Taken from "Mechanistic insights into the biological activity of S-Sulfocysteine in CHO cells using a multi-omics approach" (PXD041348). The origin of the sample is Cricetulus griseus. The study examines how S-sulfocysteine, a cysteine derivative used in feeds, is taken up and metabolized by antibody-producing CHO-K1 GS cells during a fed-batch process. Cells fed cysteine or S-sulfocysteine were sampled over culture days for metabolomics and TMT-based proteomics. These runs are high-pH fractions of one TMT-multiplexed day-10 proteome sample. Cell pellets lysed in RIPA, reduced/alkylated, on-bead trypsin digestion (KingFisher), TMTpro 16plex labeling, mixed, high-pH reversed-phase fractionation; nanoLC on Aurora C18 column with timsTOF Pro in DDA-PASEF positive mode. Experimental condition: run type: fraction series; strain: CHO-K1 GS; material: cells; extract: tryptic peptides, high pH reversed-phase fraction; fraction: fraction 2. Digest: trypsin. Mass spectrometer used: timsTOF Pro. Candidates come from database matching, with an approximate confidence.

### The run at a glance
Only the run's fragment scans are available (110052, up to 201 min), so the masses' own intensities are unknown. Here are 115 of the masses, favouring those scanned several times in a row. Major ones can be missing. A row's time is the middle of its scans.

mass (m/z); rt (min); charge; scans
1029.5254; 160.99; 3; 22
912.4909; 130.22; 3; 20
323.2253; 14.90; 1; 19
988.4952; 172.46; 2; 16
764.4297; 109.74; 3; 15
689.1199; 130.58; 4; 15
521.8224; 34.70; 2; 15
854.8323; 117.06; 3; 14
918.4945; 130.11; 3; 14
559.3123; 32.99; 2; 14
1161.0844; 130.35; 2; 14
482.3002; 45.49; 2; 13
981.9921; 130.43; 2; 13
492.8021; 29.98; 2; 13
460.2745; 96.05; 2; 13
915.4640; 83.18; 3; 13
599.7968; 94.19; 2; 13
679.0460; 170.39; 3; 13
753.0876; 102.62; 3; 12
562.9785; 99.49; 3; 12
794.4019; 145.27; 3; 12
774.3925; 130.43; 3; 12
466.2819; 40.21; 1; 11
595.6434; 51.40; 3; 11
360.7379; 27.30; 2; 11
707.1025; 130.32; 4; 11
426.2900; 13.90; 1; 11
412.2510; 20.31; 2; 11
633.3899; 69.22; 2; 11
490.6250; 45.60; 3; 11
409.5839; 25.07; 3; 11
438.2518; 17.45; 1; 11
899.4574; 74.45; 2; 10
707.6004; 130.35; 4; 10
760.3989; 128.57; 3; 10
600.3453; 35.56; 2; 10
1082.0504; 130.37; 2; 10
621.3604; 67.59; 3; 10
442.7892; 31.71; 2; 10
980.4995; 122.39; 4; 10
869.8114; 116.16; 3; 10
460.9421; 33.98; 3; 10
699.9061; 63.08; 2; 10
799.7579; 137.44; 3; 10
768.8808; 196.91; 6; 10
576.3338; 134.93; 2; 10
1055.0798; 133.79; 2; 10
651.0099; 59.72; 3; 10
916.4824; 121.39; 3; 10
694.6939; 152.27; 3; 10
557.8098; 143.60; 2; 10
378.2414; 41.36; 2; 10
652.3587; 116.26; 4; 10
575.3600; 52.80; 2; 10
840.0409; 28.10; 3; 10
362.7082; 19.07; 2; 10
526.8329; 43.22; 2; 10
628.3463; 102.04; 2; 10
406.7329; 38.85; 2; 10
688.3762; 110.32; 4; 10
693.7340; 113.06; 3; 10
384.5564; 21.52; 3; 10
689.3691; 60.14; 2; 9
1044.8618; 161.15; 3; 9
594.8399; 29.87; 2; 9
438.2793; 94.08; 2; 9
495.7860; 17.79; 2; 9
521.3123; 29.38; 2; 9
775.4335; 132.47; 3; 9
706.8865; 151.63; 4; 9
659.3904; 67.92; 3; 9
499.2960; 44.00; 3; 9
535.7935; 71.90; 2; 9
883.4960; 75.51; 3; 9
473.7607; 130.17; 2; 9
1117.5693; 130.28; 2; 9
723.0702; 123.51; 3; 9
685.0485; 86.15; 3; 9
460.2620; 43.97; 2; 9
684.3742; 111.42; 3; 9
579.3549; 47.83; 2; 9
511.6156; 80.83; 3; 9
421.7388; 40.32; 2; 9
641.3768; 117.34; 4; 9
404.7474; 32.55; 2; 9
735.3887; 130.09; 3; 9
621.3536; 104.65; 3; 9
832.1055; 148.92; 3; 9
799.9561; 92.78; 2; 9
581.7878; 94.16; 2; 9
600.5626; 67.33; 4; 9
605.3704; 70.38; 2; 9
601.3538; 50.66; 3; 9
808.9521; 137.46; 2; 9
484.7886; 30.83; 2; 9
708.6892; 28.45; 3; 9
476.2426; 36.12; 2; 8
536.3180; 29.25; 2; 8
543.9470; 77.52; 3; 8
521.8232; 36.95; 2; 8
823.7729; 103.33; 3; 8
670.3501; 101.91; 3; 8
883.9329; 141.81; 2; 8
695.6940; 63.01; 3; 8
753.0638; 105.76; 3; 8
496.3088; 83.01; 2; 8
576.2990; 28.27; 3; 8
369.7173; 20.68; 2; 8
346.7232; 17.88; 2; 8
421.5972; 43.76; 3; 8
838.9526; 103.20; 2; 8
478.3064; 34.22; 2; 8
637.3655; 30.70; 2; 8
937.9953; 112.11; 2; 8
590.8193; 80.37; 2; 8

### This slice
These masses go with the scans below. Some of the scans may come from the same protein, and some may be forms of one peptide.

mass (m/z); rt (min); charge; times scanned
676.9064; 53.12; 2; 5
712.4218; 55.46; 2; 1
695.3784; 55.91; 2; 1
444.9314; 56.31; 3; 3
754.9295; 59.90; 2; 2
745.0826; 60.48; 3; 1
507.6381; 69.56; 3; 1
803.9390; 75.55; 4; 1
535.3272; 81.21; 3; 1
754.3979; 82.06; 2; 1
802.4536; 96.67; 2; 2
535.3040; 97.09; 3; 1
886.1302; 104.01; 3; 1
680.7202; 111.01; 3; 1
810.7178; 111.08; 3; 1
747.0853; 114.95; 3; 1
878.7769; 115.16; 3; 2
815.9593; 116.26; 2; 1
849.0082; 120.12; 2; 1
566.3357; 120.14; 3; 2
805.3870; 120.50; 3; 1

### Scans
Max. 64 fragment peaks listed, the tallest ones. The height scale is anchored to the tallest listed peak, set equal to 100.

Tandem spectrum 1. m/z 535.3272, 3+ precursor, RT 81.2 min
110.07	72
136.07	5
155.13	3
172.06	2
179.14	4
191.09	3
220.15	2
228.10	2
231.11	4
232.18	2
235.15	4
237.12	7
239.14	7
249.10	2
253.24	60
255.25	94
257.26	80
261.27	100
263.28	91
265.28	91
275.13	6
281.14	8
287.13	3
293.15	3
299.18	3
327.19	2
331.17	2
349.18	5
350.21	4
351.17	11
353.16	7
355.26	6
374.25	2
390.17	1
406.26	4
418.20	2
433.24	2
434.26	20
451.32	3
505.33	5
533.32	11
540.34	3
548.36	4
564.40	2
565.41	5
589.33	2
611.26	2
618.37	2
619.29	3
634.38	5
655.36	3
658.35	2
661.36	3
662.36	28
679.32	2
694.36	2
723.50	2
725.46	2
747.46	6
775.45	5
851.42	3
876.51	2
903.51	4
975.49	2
Matched peaks: immonium H at 110.07, b3 at 662.36, b1 at 434.26, b2 at 533.32, a4 at 747.46, b4 at 775.45, a3 at 634.38, a2 at 505.33, a1 at 406.26, b5 at 903.51, y1 at 451.32, y2 at 564.40
Putative IDs:
1) [TMTpro]-EVELQHIK[TMTpro], 99%

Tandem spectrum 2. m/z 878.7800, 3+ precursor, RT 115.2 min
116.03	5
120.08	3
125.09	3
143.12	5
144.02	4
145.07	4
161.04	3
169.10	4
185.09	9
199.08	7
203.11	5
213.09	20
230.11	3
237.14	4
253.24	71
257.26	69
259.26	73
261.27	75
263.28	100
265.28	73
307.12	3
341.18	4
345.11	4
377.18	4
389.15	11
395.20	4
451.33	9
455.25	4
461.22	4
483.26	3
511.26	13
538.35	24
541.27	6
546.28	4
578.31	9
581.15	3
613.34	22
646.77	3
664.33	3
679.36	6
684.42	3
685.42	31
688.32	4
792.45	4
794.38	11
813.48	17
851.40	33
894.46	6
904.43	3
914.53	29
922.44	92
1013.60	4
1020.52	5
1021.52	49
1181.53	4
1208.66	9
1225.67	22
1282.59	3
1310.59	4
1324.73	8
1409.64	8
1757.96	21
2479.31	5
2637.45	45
Matched peaks: b7 at 922.44, b8 at 1021.52, b6 at 851.40, y3 at 685.42, y5 at 914.53, y2 at 538.35, y8 at 1225.67, y8^2 at 613.34, y4 at 813.48, int(VC[Carbamidomethyl]E) at 389.15, b5 at 794.38, y8-NH3 at 1208.66, y1 at 451.33, b3 at 578.31, b11 at 1409.64, y9 at 1324.73, b4 at 679.36, y16-NH3^2 at 1020.52, b10 at 1310.59, int(TQF) at 377.18, int(PDVTQF) at 688.32, b9 at 1181.53, y6 at 1013.60, immonium F at 120.08, a10 at 1282.59, b7-H2O at 904.43
Putative IDs:
1) [TMTpro]-SGETDGAVC[Carbamidomethyl]EVPDVTQFSK[TMTpro], 99%

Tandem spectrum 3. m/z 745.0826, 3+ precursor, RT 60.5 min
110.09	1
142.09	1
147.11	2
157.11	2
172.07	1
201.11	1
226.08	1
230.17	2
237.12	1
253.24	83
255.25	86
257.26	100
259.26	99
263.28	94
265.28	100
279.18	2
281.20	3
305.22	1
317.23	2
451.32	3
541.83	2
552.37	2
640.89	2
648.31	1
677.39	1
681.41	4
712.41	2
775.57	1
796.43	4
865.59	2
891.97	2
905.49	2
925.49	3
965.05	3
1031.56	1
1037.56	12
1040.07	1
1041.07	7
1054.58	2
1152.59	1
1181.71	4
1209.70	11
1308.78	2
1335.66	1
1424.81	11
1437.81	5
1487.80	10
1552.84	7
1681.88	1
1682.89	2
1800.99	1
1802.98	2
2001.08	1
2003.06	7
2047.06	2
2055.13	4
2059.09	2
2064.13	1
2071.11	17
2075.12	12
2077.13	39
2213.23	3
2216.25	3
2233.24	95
Matched peaks: prec at 2233.24, b5 at 1209.70, b8 at 1552.84, b7 at 1437.81, y3 at 681.41, a5 at 1181.71, y4 at 796.43, y1 at 451.32, y5 at 925.49, y2 at 552.37, b2 at 865.59, b10^2 at 891.97, b6 at 1308.78, y10 at 1800.99, y7 at 1152.59, b9 at 1681.88
Putative IDs:
1) [TMTpro]-QK[TMTpro]SEQVEDETK[TMTpro], 90%

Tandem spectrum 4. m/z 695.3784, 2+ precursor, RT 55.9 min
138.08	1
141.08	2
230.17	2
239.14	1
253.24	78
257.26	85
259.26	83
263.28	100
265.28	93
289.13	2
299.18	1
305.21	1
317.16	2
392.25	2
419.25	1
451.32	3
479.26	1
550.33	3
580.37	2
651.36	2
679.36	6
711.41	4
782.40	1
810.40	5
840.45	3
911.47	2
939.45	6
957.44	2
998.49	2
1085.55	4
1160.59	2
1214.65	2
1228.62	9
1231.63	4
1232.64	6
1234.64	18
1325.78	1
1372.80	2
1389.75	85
Matched peaks: prec at 1389.75, b4 at 679.36, b6 at 939.45, b5 at 810.40, y3 at 711.41, b3 at 550.33, y4 at 840.45, y1 at 451.32, y5 at 911.47, b1 at 392.25, y2 at 580.37, a4 at 651.36, a5 at 782.40
Putative IDs:
1) [TMTpro]-SSAEMEK[TMTpro], 90%

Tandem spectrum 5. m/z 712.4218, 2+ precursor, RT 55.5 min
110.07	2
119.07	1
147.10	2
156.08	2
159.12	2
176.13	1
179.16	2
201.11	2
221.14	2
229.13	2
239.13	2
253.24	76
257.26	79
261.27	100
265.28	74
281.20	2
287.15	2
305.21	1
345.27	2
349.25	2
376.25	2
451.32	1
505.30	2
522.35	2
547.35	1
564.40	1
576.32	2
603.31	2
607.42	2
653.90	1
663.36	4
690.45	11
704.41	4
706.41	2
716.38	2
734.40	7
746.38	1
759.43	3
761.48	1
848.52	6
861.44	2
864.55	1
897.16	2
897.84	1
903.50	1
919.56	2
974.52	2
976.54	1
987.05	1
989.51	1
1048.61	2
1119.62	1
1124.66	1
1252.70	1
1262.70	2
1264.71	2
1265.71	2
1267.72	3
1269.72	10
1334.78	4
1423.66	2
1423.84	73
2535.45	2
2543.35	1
Matched peaks: prec at 1423.84, y4 at 690.45, b5 at 734.40, y6 at 848.52, b4 at 663.36, b8 at 1334.78, b3 at 576.32, b1 at 376.25, b2 at 505.30, y8 at 1048.61, y7 at 919.56, y2 at 522.35, b5-H2O at 716.38, y5 at 761.48, cleaved tag at 305.21
Putative IDs:
1) [TMTpro]-AEASAPAK[TMTpro]A, 90%

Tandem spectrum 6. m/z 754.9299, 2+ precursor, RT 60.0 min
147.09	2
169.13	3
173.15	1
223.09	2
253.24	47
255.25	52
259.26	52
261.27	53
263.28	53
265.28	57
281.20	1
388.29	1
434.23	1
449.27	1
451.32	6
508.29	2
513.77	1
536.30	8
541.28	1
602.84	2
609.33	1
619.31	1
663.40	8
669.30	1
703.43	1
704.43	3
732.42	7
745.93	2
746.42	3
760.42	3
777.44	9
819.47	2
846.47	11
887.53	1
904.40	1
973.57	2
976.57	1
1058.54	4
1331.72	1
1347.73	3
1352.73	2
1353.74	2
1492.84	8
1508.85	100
Matched peaks: prec at 1508.85, b6 at 846.47, y4 at 777.44, y3 at 663.40, b3 at 536.30, b5 at 732.42, y1 at 451.32, b8 at 1058.54, a5 at 704.43, prec-NH3^2 at 746.42, y4-NH3 at 760.42, y6 at 973.57, prec-H2O^2 at 745.93, b2 at 449.27
Putative IDs:
1) [TMTpro]-GSSPVNPDK[TMTpro], 90%

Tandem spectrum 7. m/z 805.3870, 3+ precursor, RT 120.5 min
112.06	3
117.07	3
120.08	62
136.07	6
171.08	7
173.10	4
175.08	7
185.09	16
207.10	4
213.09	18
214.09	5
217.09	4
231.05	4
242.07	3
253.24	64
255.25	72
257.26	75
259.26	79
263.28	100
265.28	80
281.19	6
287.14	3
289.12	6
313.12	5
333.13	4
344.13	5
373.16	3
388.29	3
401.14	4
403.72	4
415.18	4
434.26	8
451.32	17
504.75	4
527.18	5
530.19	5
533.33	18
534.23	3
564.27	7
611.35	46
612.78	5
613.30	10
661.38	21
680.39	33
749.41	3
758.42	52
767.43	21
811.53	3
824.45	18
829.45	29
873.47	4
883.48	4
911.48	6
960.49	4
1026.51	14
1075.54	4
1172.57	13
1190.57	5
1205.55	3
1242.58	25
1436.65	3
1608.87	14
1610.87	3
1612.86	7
Matched peaks: immonium F at 120.08, y3 at 758.42, y2 at 611.35, b3 at 680.39, y4 at 829.45, b9 at 1242.58, b4 at 767.43, b5 at 824.45, b2 at 533.33, y1 at 451.32, b7 at 1026.51, y7 at 1172.57, b1 at 434.26, b6 at 911.48, int(PDM) at 344.13, y5 at 960.49, a6 at 883.48, b11-H2O at 1436.65, b4-H2O at 749.41
Putative IDs:
1) [TMTpro]-EVFSGSDTDPDMAFC[Carbamidomethyl]K[TMTpro], 99%

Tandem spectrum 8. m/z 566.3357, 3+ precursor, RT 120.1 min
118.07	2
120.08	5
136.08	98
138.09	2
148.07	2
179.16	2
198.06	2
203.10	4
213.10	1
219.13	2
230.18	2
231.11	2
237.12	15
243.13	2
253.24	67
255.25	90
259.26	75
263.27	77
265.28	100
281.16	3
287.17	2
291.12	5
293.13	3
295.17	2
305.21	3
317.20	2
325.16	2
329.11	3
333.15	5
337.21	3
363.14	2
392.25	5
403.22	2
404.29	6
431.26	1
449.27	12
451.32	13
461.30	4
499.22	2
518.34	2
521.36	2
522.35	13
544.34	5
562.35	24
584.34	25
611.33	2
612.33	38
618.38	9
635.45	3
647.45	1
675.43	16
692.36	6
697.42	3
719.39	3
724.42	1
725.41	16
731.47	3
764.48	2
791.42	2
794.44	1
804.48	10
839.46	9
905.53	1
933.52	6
Matched peaks: b3 at 562.35, b4 at 675.43, y2 at 522.35, y1 at 451.32, b5 at 804.48, b1 at 404.29, b6 at 933.52, b3-H2O at 544.34, b2 at 461.30, y3 at 635.45, y4 at 764.48, a6 at 905.53
Putative IDs:
1) [TMTpro]-VGTLEEELAK[TMTpro], 90%

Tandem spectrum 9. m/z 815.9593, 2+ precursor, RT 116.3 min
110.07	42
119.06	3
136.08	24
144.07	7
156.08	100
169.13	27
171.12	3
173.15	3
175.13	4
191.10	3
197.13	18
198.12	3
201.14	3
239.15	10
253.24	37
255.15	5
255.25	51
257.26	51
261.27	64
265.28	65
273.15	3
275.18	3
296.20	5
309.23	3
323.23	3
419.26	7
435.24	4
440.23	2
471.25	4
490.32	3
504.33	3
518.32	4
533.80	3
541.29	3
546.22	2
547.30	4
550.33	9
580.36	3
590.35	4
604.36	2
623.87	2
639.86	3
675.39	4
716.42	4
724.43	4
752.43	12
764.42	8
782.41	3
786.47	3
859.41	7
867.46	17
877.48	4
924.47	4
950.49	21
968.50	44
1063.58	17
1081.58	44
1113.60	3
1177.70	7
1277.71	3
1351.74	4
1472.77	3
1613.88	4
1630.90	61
Matched peaks: y1 at 156.08, b6 at 968.50, b7 at 1081.58, immonium H at 110.07, int(PV-CO) at 169.13, immonium Y at 136.08, b6-H2O at 950.49, int(PV) at 197.13, b5 at 867.46, b7-H2O at 1063.58, b4 at 752.43, y5 at 550.33, b1 at 419.26, y2 at 255.15, int(PVV) at 296.20, b2 at 518.32, y10 at 1113.60, b9 at 1277.71
Putative IDs:
1) [TMTpro]-NVAYDTLPVVVH, 99%

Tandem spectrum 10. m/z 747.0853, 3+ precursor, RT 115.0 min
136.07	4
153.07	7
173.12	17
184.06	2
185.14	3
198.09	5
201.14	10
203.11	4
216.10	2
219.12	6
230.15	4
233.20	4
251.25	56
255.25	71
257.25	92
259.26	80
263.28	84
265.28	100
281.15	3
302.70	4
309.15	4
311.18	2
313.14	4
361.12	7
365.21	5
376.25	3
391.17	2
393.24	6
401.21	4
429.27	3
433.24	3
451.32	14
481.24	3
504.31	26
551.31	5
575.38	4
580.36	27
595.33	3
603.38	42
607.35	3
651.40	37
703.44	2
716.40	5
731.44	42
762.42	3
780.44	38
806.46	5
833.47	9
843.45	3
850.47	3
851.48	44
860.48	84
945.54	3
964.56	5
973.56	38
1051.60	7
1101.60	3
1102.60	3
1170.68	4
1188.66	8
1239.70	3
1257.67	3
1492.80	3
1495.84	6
Matched peaks: b5 at 860.48, y5 at 851.48, b3 at 603.38, b4 at 731.44, y4 at 780.44, b6 at 973.56, y3 at 651.40, y2 at 580.36, b2 at 504.31, y1 at 451.32, y5-H2O at 833.47, b8 at 1188.66, y7 at 1051.60, y6 at 964.56, a3 at 575.38, b9-H2O at 1257.67, b1 at 376.25, b5-NH3 at 843.45, a4 at 703.44, int(QS) at 216.10
Putative IDs:
1) [TMTpro]-AQVQELQSSLAEAEK[TMTpro], 99%

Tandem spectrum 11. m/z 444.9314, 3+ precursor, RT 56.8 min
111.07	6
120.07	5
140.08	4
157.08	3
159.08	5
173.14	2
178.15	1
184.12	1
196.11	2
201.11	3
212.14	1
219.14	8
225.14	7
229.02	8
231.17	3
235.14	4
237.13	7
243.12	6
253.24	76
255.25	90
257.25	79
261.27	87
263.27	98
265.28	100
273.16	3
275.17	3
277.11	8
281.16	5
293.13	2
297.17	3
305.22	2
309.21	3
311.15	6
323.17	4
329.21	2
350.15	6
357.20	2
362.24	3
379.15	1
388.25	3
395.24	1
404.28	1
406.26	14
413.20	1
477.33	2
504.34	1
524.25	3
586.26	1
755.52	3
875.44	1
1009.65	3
Matched peaks: -
Putative IDs: none found

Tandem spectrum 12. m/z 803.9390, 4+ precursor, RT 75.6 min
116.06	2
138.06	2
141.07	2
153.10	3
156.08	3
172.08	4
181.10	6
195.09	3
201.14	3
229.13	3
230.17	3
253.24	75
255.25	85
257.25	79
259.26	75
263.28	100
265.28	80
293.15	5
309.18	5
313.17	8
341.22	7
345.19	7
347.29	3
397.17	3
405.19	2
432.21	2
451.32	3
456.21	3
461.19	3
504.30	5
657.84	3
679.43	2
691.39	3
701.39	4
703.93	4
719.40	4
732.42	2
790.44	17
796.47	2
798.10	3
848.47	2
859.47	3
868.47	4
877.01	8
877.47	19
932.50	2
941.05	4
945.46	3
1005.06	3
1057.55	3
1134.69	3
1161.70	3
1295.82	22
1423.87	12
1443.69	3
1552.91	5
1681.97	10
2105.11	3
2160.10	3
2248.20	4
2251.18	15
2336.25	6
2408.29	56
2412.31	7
Matched peaks: y6 at 1295.82, b7 at 877.47, b6 at 790.44, y7 at 1423.87, y9 at 1681.97, y10^2 at 877.01, y15 at 2336.25, y8 at 1552.91, b2 at 504.30, y7-NH3^2 at 703.93, y11^2 at 941.05, b5-H2O at 701.39, b5 at 719.40, y12^2 at 1005.06, b7-H2O at 859.47, b12-NH3 at 1443.69, y1 at 451.32, b9-H2O at 1057.55, y11-NH3^2 at 932.50, y3 at 679.43
Putative IDs:
1) [TMTpro]-AQGGTASPTEQQAEEQPSK[TMTpro]LDK[TMTpro], 99%

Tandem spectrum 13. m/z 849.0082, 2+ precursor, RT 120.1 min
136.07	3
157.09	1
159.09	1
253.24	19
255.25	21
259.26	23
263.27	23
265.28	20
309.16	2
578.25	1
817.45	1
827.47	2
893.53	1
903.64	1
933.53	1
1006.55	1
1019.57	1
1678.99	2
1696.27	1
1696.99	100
Matched peaks: prec at 1696.99, y5 at 893.53, b6 at 933.53
Putative IDs:
1) [TMTpro]-VGTLEEELAK[TMTpro], 60%

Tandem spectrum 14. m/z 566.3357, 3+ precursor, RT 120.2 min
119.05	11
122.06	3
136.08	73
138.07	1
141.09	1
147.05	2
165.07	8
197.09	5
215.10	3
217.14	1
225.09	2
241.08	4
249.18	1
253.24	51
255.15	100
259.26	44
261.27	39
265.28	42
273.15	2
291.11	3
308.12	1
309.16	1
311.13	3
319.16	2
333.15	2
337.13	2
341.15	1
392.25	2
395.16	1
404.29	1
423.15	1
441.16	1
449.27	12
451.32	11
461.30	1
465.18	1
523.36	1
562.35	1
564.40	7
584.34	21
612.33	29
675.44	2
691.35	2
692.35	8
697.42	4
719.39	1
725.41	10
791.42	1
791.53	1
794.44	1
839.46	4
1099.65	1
Same precursor as scan 8 and at about the same time. The peaks in common include scan 8's b1, b2, b3, b4 and y1.
Matched peaks: y1 at 451.32, b4 at 675.44, b1 at 404.29, b3 at 562.35, b2 at 461.30
Putative IDs:
1) [TMTpro]-VGTLEEELAK[TMTpro], 90%

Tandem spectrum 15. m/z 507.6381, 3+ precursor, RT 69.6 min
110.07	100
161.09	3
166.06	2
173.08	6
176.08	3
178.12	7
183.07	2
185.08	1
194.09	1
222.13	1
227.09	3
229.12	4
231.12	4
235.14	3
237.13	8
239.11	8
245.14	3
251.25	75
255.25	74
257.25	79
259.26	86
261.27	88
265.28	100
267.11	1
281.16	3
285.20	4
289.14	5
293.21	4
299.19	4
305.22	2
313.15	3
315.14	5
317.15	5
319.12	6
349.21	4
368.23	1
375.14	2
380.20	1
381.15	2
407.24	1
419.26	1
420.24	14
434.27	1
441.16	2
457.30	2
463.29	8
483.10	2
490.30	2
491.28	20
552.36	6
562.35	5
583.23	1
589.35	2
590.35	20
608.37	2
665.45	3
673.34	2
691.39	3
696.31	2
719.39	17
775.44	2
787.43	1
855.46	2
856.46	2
Matched peaks: immonium H at 110.07, b2 at 491.28, b3 at 590.35, b4 at 719.39, b1 at 420.24, a2 at 463.29, y2 at 552.36, a3 at 562.35, a4 at 691.39, y3 at 665.45
Putative IDs:
1) [TMTpro]-DAVEHLTK[TMTpro], 99%

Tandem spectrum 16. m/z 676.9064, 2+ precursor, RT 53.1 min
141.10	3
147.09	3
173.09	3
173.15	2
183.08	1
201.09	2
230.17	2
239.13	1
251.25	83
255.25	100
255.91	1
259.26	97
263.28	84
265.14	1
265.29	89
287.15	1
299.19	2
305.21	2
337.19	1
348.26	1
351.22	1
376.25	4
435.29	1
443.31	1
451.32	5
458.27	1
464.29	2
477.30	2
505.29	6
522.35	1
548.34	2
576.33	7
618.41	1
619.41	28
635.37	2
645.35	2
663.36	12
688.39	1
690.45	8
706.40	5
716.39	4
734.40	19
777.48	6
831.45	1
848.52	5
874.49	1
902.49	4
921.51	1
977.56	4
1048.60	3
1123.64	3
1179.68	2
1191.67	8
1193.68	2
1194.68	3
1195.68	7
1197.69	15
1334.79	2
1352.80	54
Relative to scan 5, this peptide measures about 71.03 Da lighter. Shared peaks include scan 5's b1, b2, b3, b4 and b5. Moved by the same mass: that scan's y2 to 451.32 (y1 here), y4 to 619.41 (y3 here), y5 to 690.45 (y4 here), y6 to 777.48 (y5 here), y7 to 848.52 (y6 here).
Matched peaks: prec at 1352.80, y3 at 619.41, b5 at 734.40, b4 at 663.36, y4 at 690.45, b3 at 576.33, b2 at 505.29, y5 at 777.48, y1 at 451.32, y6 at 848.52, a5 at 706.40, y7 at 977.56, b5-H2O at 716.39, b1 at 376.25, b7 at 902.49, cleaved tag at 305.21, a2 at 477.30, a3 at 548.34, b4-H2O at 645.35, a4 at 635.37, a1 at 348.26, y2 at 522.35, b6 at 831.45, a7 at 874.49
Putative IDs:
1) [TMTpro]-AEASAPAK[TMTpro], 99%

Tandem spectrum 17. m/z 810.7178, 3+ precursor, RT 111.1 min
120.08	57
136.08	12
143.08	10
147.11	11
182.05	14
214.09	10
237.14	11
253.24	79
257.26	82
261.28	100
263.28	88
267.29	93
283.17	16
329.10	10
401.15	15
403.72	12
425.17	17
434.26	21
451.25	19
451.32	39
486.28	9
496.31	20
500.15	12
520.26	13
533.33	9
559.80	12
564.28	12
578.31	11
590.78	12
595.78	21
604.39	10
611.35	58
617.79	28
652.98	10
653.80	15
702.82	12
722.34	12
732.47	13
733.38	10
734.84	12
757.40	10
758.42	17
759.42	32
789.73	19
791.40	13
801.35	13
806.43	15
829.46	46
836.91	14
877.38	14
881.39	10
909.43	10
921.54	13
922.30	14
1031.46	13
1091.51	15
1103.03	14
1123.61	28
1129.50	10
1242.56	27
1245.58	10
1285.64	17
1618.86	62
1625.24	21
Against scan 7, the neutral mass is about 15.99 Da heavier. Shared peaks include scan 7's b1, b2, b9, y1, y2, y3 and y4.
Matched peaks: y2 at 611.35, immonium F at 120.08, y4 at 829.46, y1 at 451.32, b9 at 1242.56, b1 at 434.26, y3 at 758.42, b5-H2O at 806.43, y6 at 1091.51, y9^2 at 702.82, b2 at 533.33
Putative IDs:
1) [TMTpro]-EVFSGSDTDPDM[Oxidation]AFC[Carbamidomethyl]K[TMTpro], 99%

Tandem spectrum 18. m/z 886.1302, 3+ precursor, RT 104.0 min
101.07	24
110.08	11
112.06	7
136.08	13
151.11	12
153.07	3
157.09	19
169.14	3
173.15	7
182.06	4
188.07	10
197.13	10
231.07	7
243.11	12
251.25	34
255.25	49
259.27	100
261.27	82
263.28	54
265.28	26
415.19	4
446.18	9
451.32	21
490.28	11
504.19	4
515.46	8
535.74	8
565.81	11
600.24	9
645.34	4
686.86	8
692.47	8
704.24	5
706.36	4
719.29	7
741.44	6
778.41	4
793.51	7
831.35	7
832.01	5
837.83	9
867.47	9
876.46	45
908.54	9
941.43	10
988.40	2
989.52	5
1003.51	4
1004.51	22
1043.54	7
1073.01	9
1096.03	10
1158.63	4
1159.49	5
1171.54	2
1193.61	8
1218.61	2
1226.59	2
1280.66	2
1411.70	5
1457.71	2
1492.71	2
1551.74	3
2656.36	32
Matched peaks: b5 at 876.46, prec at 2656.36, b6 at 1004.51, y1 at 451.32, y5 at 908.54, y3 at 692.47, y4 at 793.51, y9 at 1411.70, y9^2 at 706.36, b10 at 1492.71
Putative IDs:
1) [TMTpro]-ELDDVQIQC[Carbamidomethyl]SQQDTQIK[TMTpro], 90%

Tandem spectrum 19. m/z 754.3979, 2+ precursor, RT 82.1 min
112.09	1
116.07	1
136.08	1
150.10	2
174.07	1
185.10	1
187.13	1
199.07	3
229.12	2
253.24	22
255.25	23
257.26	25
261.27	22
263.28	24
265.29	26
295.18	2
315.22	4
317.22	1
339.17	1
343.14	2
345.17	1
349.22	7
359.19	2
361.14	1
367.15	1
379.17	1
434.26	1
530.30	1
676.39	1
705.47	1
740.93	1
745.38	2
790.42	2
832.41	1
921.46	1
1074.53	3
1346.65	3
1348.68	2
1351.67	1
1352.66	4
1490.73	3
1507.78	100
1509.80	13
Matched peaks: prec at 1507.78, y9 at 1074.53, b4 at 790.42, prec-H2O^2 at 745.38, immonium R-NH3 at 112.09, b3 at 676.39, b5 at 921.46, y7 at 832.41, b1 at 434.26
Putative IDs:
1) [TMTpro]-EIENMGNQLR, 90%

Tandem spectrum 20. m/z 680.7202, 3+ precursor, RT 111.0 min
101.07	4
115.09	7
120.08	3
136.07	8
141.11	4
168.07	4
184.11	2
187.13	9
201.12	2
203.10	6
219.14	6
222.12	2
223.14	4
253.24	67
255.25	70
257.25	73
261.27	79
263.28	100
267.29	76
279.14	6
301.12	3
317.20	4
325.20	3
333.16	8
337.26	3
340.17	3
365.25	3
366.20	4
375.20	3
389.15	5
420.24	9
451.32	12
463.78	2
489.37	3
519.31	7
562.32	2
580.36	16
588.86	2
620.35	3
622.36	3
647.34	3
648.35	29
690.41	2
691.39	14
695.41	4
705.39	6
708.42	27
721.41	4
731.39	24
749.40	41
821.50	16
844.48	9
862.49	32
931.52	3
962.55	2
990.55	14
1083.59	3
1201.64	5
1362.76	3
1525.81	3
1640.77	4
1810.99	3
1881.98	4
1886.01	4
Matched peaks: b4 at 749.40, b5 at 862.49, b3 at 648.35, y3 at 708.42, b4-H2O at 731.39, y4 at 821.50, y2 at 580.36, b6 at 990.55, y3-NH3 at 691.39, y1 at 451.32, b5-H2O at 844.48, b1 at 420.24, b2 at 519.31, b8-H2O at 1201.64, a4 at 721.41, a3 at 620.35, a6 at 962.55, y3-H2O at 690.41
Putative IDs:
1) [TMTpro]-DVETLQQTIQEK[TMTpro], 99%

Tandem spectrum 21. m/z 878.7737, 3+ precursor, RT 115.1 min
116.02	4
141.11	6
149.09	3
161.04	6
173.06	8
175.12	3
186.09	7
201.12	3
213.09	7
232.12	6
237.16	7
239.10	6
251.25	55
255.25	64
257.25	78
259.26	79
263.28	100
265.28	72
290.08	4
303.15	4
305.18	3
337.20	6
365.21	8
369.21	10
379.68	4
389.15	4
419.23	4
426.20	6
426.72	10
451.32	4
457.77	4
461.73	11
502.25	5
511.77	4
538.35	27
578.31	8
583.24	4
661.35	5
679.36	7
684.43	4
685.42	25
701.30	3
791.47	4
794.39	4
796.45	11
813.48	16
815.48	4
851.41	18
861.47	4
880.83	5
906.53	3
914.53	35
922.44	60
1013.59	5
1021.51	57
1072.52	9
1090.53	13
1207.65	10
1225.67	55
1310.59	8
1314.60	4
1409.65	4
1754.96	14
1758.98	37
The same precursor as scan 2 and at about the same time. Shared peaks include that scan's b11, y1, y2, y3, y4, y5, y6 and y8.
Matched peaks: b7 at 922.44, b8 at 1021.51, y8 at 1225.67, y5 at 914.53, y2 at 538.35, y3 at 685.42, b6 at 851.41, y4 at 813.48, y4-NH3 at 796.45, y8-H2O at 1207.65, b3 at 578.31, b10 at 1310.59, b4 at 679.36, b4-H2O at 661.35, y6 at 1013.59, y1 at 451.32, int(VC[Carbamidomethyl]E) at 389.15, b5 at 794.39, y5^2 at 457.77, b11 at 1409.65
Putative IDs:
1) [TMTpro]-SGETDGAVC[Carbamidomethyl]EVPDVTQFSK[TMTpro], 99%

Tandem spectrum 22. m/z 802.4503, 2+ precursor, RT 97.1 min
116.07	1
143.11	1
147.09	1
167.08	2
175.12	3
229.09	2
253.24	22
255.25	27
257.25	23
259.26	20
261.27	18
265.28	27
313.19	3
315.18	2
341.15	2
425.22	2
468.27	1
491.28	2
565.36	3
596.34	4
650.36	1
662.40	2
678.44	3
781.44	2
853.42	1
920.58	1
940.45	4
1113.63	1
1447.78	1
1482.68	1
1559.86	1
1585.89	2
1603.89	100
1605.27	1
Matched peaks: prec at 1603.89, y1 at 175.12, b2 at 491.28, y10 at 1113.63
Putative IDs:
1) [TMTpro]-ADAVLTNPETLR, 35%

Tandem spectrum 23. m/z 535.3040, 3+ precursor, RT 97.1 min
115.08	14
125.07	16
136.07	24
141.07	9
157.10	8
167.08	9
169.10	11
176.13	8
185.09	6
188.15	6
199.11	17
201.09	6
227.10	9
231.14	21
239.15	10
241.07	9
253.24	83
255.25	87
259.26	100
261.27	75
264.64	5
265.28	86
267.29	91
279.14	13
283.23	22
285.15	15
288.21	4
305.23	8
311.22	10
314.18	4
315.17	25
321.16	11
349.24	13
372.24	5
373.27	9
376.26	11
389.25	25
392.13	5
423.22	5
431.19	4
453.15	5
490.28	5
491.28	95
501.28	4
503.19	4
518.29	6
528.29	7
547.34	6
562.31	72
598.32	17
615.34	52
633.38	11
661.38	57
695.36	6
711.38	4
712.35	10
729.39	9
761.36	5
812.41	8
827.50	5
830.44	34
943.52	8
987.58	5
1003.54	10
Matched peaks: b2 at 491.28, b3 at 562.31, b4 at 661.38, y5 at 615.34, y7 at 830.44, y3 at 389.25, y5-NH3 at 598.32, b1 at 376.26, y6-NH3 at 712.35, y6 at 729.39, y8 at 943.52, y7-H2O at 812.41, y4 at 518.29, y2 at 288.21, y6-H2O at 711.38
Putative IDs:
1) [TMTpro]-ADAVLTNPETLR, 99%

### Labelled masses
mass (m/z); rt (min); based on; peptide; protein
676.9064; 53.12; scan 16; [TMTpro]-AEASAPAK[TMTpro]; Large ribosomal subunit protein eL29 (A0A061I857)
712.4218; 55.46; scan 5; [TMTpro]-AEASAPAK[TMTpro]A; Large ribosomal subunit protein eL29 (A0A061I857)
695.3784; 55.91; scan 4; [TMTpro]-SSAEMEK[TMTpro]; Golgb1
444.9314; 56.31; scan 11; no label; -
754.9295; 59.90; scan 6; [TMTpro]-GSSPVNPDK[TMTpro]; procollagen-lysine 5-dioxygenase (A0A8C2MCH2)
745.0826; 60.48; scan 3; [TMTpro]-QK[TMTpro]SEQVEDETK[TMTpro]; Golgb1
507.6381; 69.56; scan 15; [TMTpro]-DAVEHLTK[TMTpro]; Golgb1
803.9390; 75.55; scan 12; [TMTpro]-AQGGTASPTEQQAEEQPSK[TMTpro]LDK[TMTpro]; Golgb1
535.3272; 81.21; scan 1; [TMTpro]-EVELQHIK[TMTpro]; Golgb1
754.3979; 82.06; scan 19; [TMTpro]-EIENMGNQLR; Golgb1
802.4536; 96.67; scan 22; [TMTpro]-ADAVLTNPETLR (only a guess); procollagen-lysine 5-dioxygenase (A0A8C2MCH2), if the peptide is right
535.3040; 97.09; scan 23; [TMTpro]-ADAVLTNPETLR; procollagen-lysine 5-dioxygenase (A0A8C2MCH2)
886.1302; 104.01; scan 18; [TMTpro]-ELDDVQIQC[Carbamidomethyl]SQQDTQIK[TMTpro]; Golgb1
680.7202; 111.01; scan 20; [TMTpro]-DVETLQQTIQEK[TMTpro]; Golgb1
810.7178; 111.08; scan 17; [TMTpro]-EVFSGSDTDPDM[Oxidation]AFC[Carbamidomethyl]K[TMTpro]; procollagen-lysine 5-dioxygenase (A0A8C2MCH2)
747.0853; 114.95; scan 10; [TMTpro]-AQVQELQSSLAEAEK[TMTpro]; Golgb1
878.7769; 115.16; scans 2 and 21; [TMTpro]-SGETDGAVC[Carbamidomethyl]EVPDVTQFSK[TMTpro]; Golgb1
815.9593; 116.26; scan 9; [TMTpro]-NVAYDTLPVVVH; procollagen-lysine 5-dioxygenase (A0A8C2MCH2)
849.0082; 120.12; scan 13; [TMTpro]-VGTLEEELAK[TMTpro] (uncertain); Golgb1, if the peptide is right
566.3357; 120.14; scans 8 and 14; [TMTpro]-VGTLEEELAK[TMTpro]; Golgb1
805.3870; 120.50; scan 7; [TMTpro]-EVFSGSDTDPDMAFC[Carbamidomethyl]K[TMTpro]; procollagen-lysine 5-dioxygenase (A0A8C2MCH2)

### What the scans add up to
- Scans 1, 2, 3, 4, 8, 10, 12, 14, 15, 18, 19, 20 and 21: 11 peptides of Golgin subfamily B member 1 isoform X11 (Golgb1, A0A9J7JGC2). These scans cover residues 111-132, 385-391, 1167-1185, 1397-1411, 1451-1467, 1521-1532, 1640-1649, 1701-1708, 1854-1863, 2095-2105 and 2140-2147 of its 3866 residues. Scan 13 may belong here too.
- Scans 5 and 16: 2 peptides of Large ribosomal subunit protein eL29 (H671_4g12093, A0A061I857). These scans cover residues 573-581 of its 600 residues.
- Scans 6, 7, 9, 17 and 23: 4 peptides of procollagen-lysine 5-dioxygenase (A0A8C2MCH2). These scans cover residues 34-42, 246-257, 368-379 and 455-470 of its 713 residues. Scan 22 may belong here too.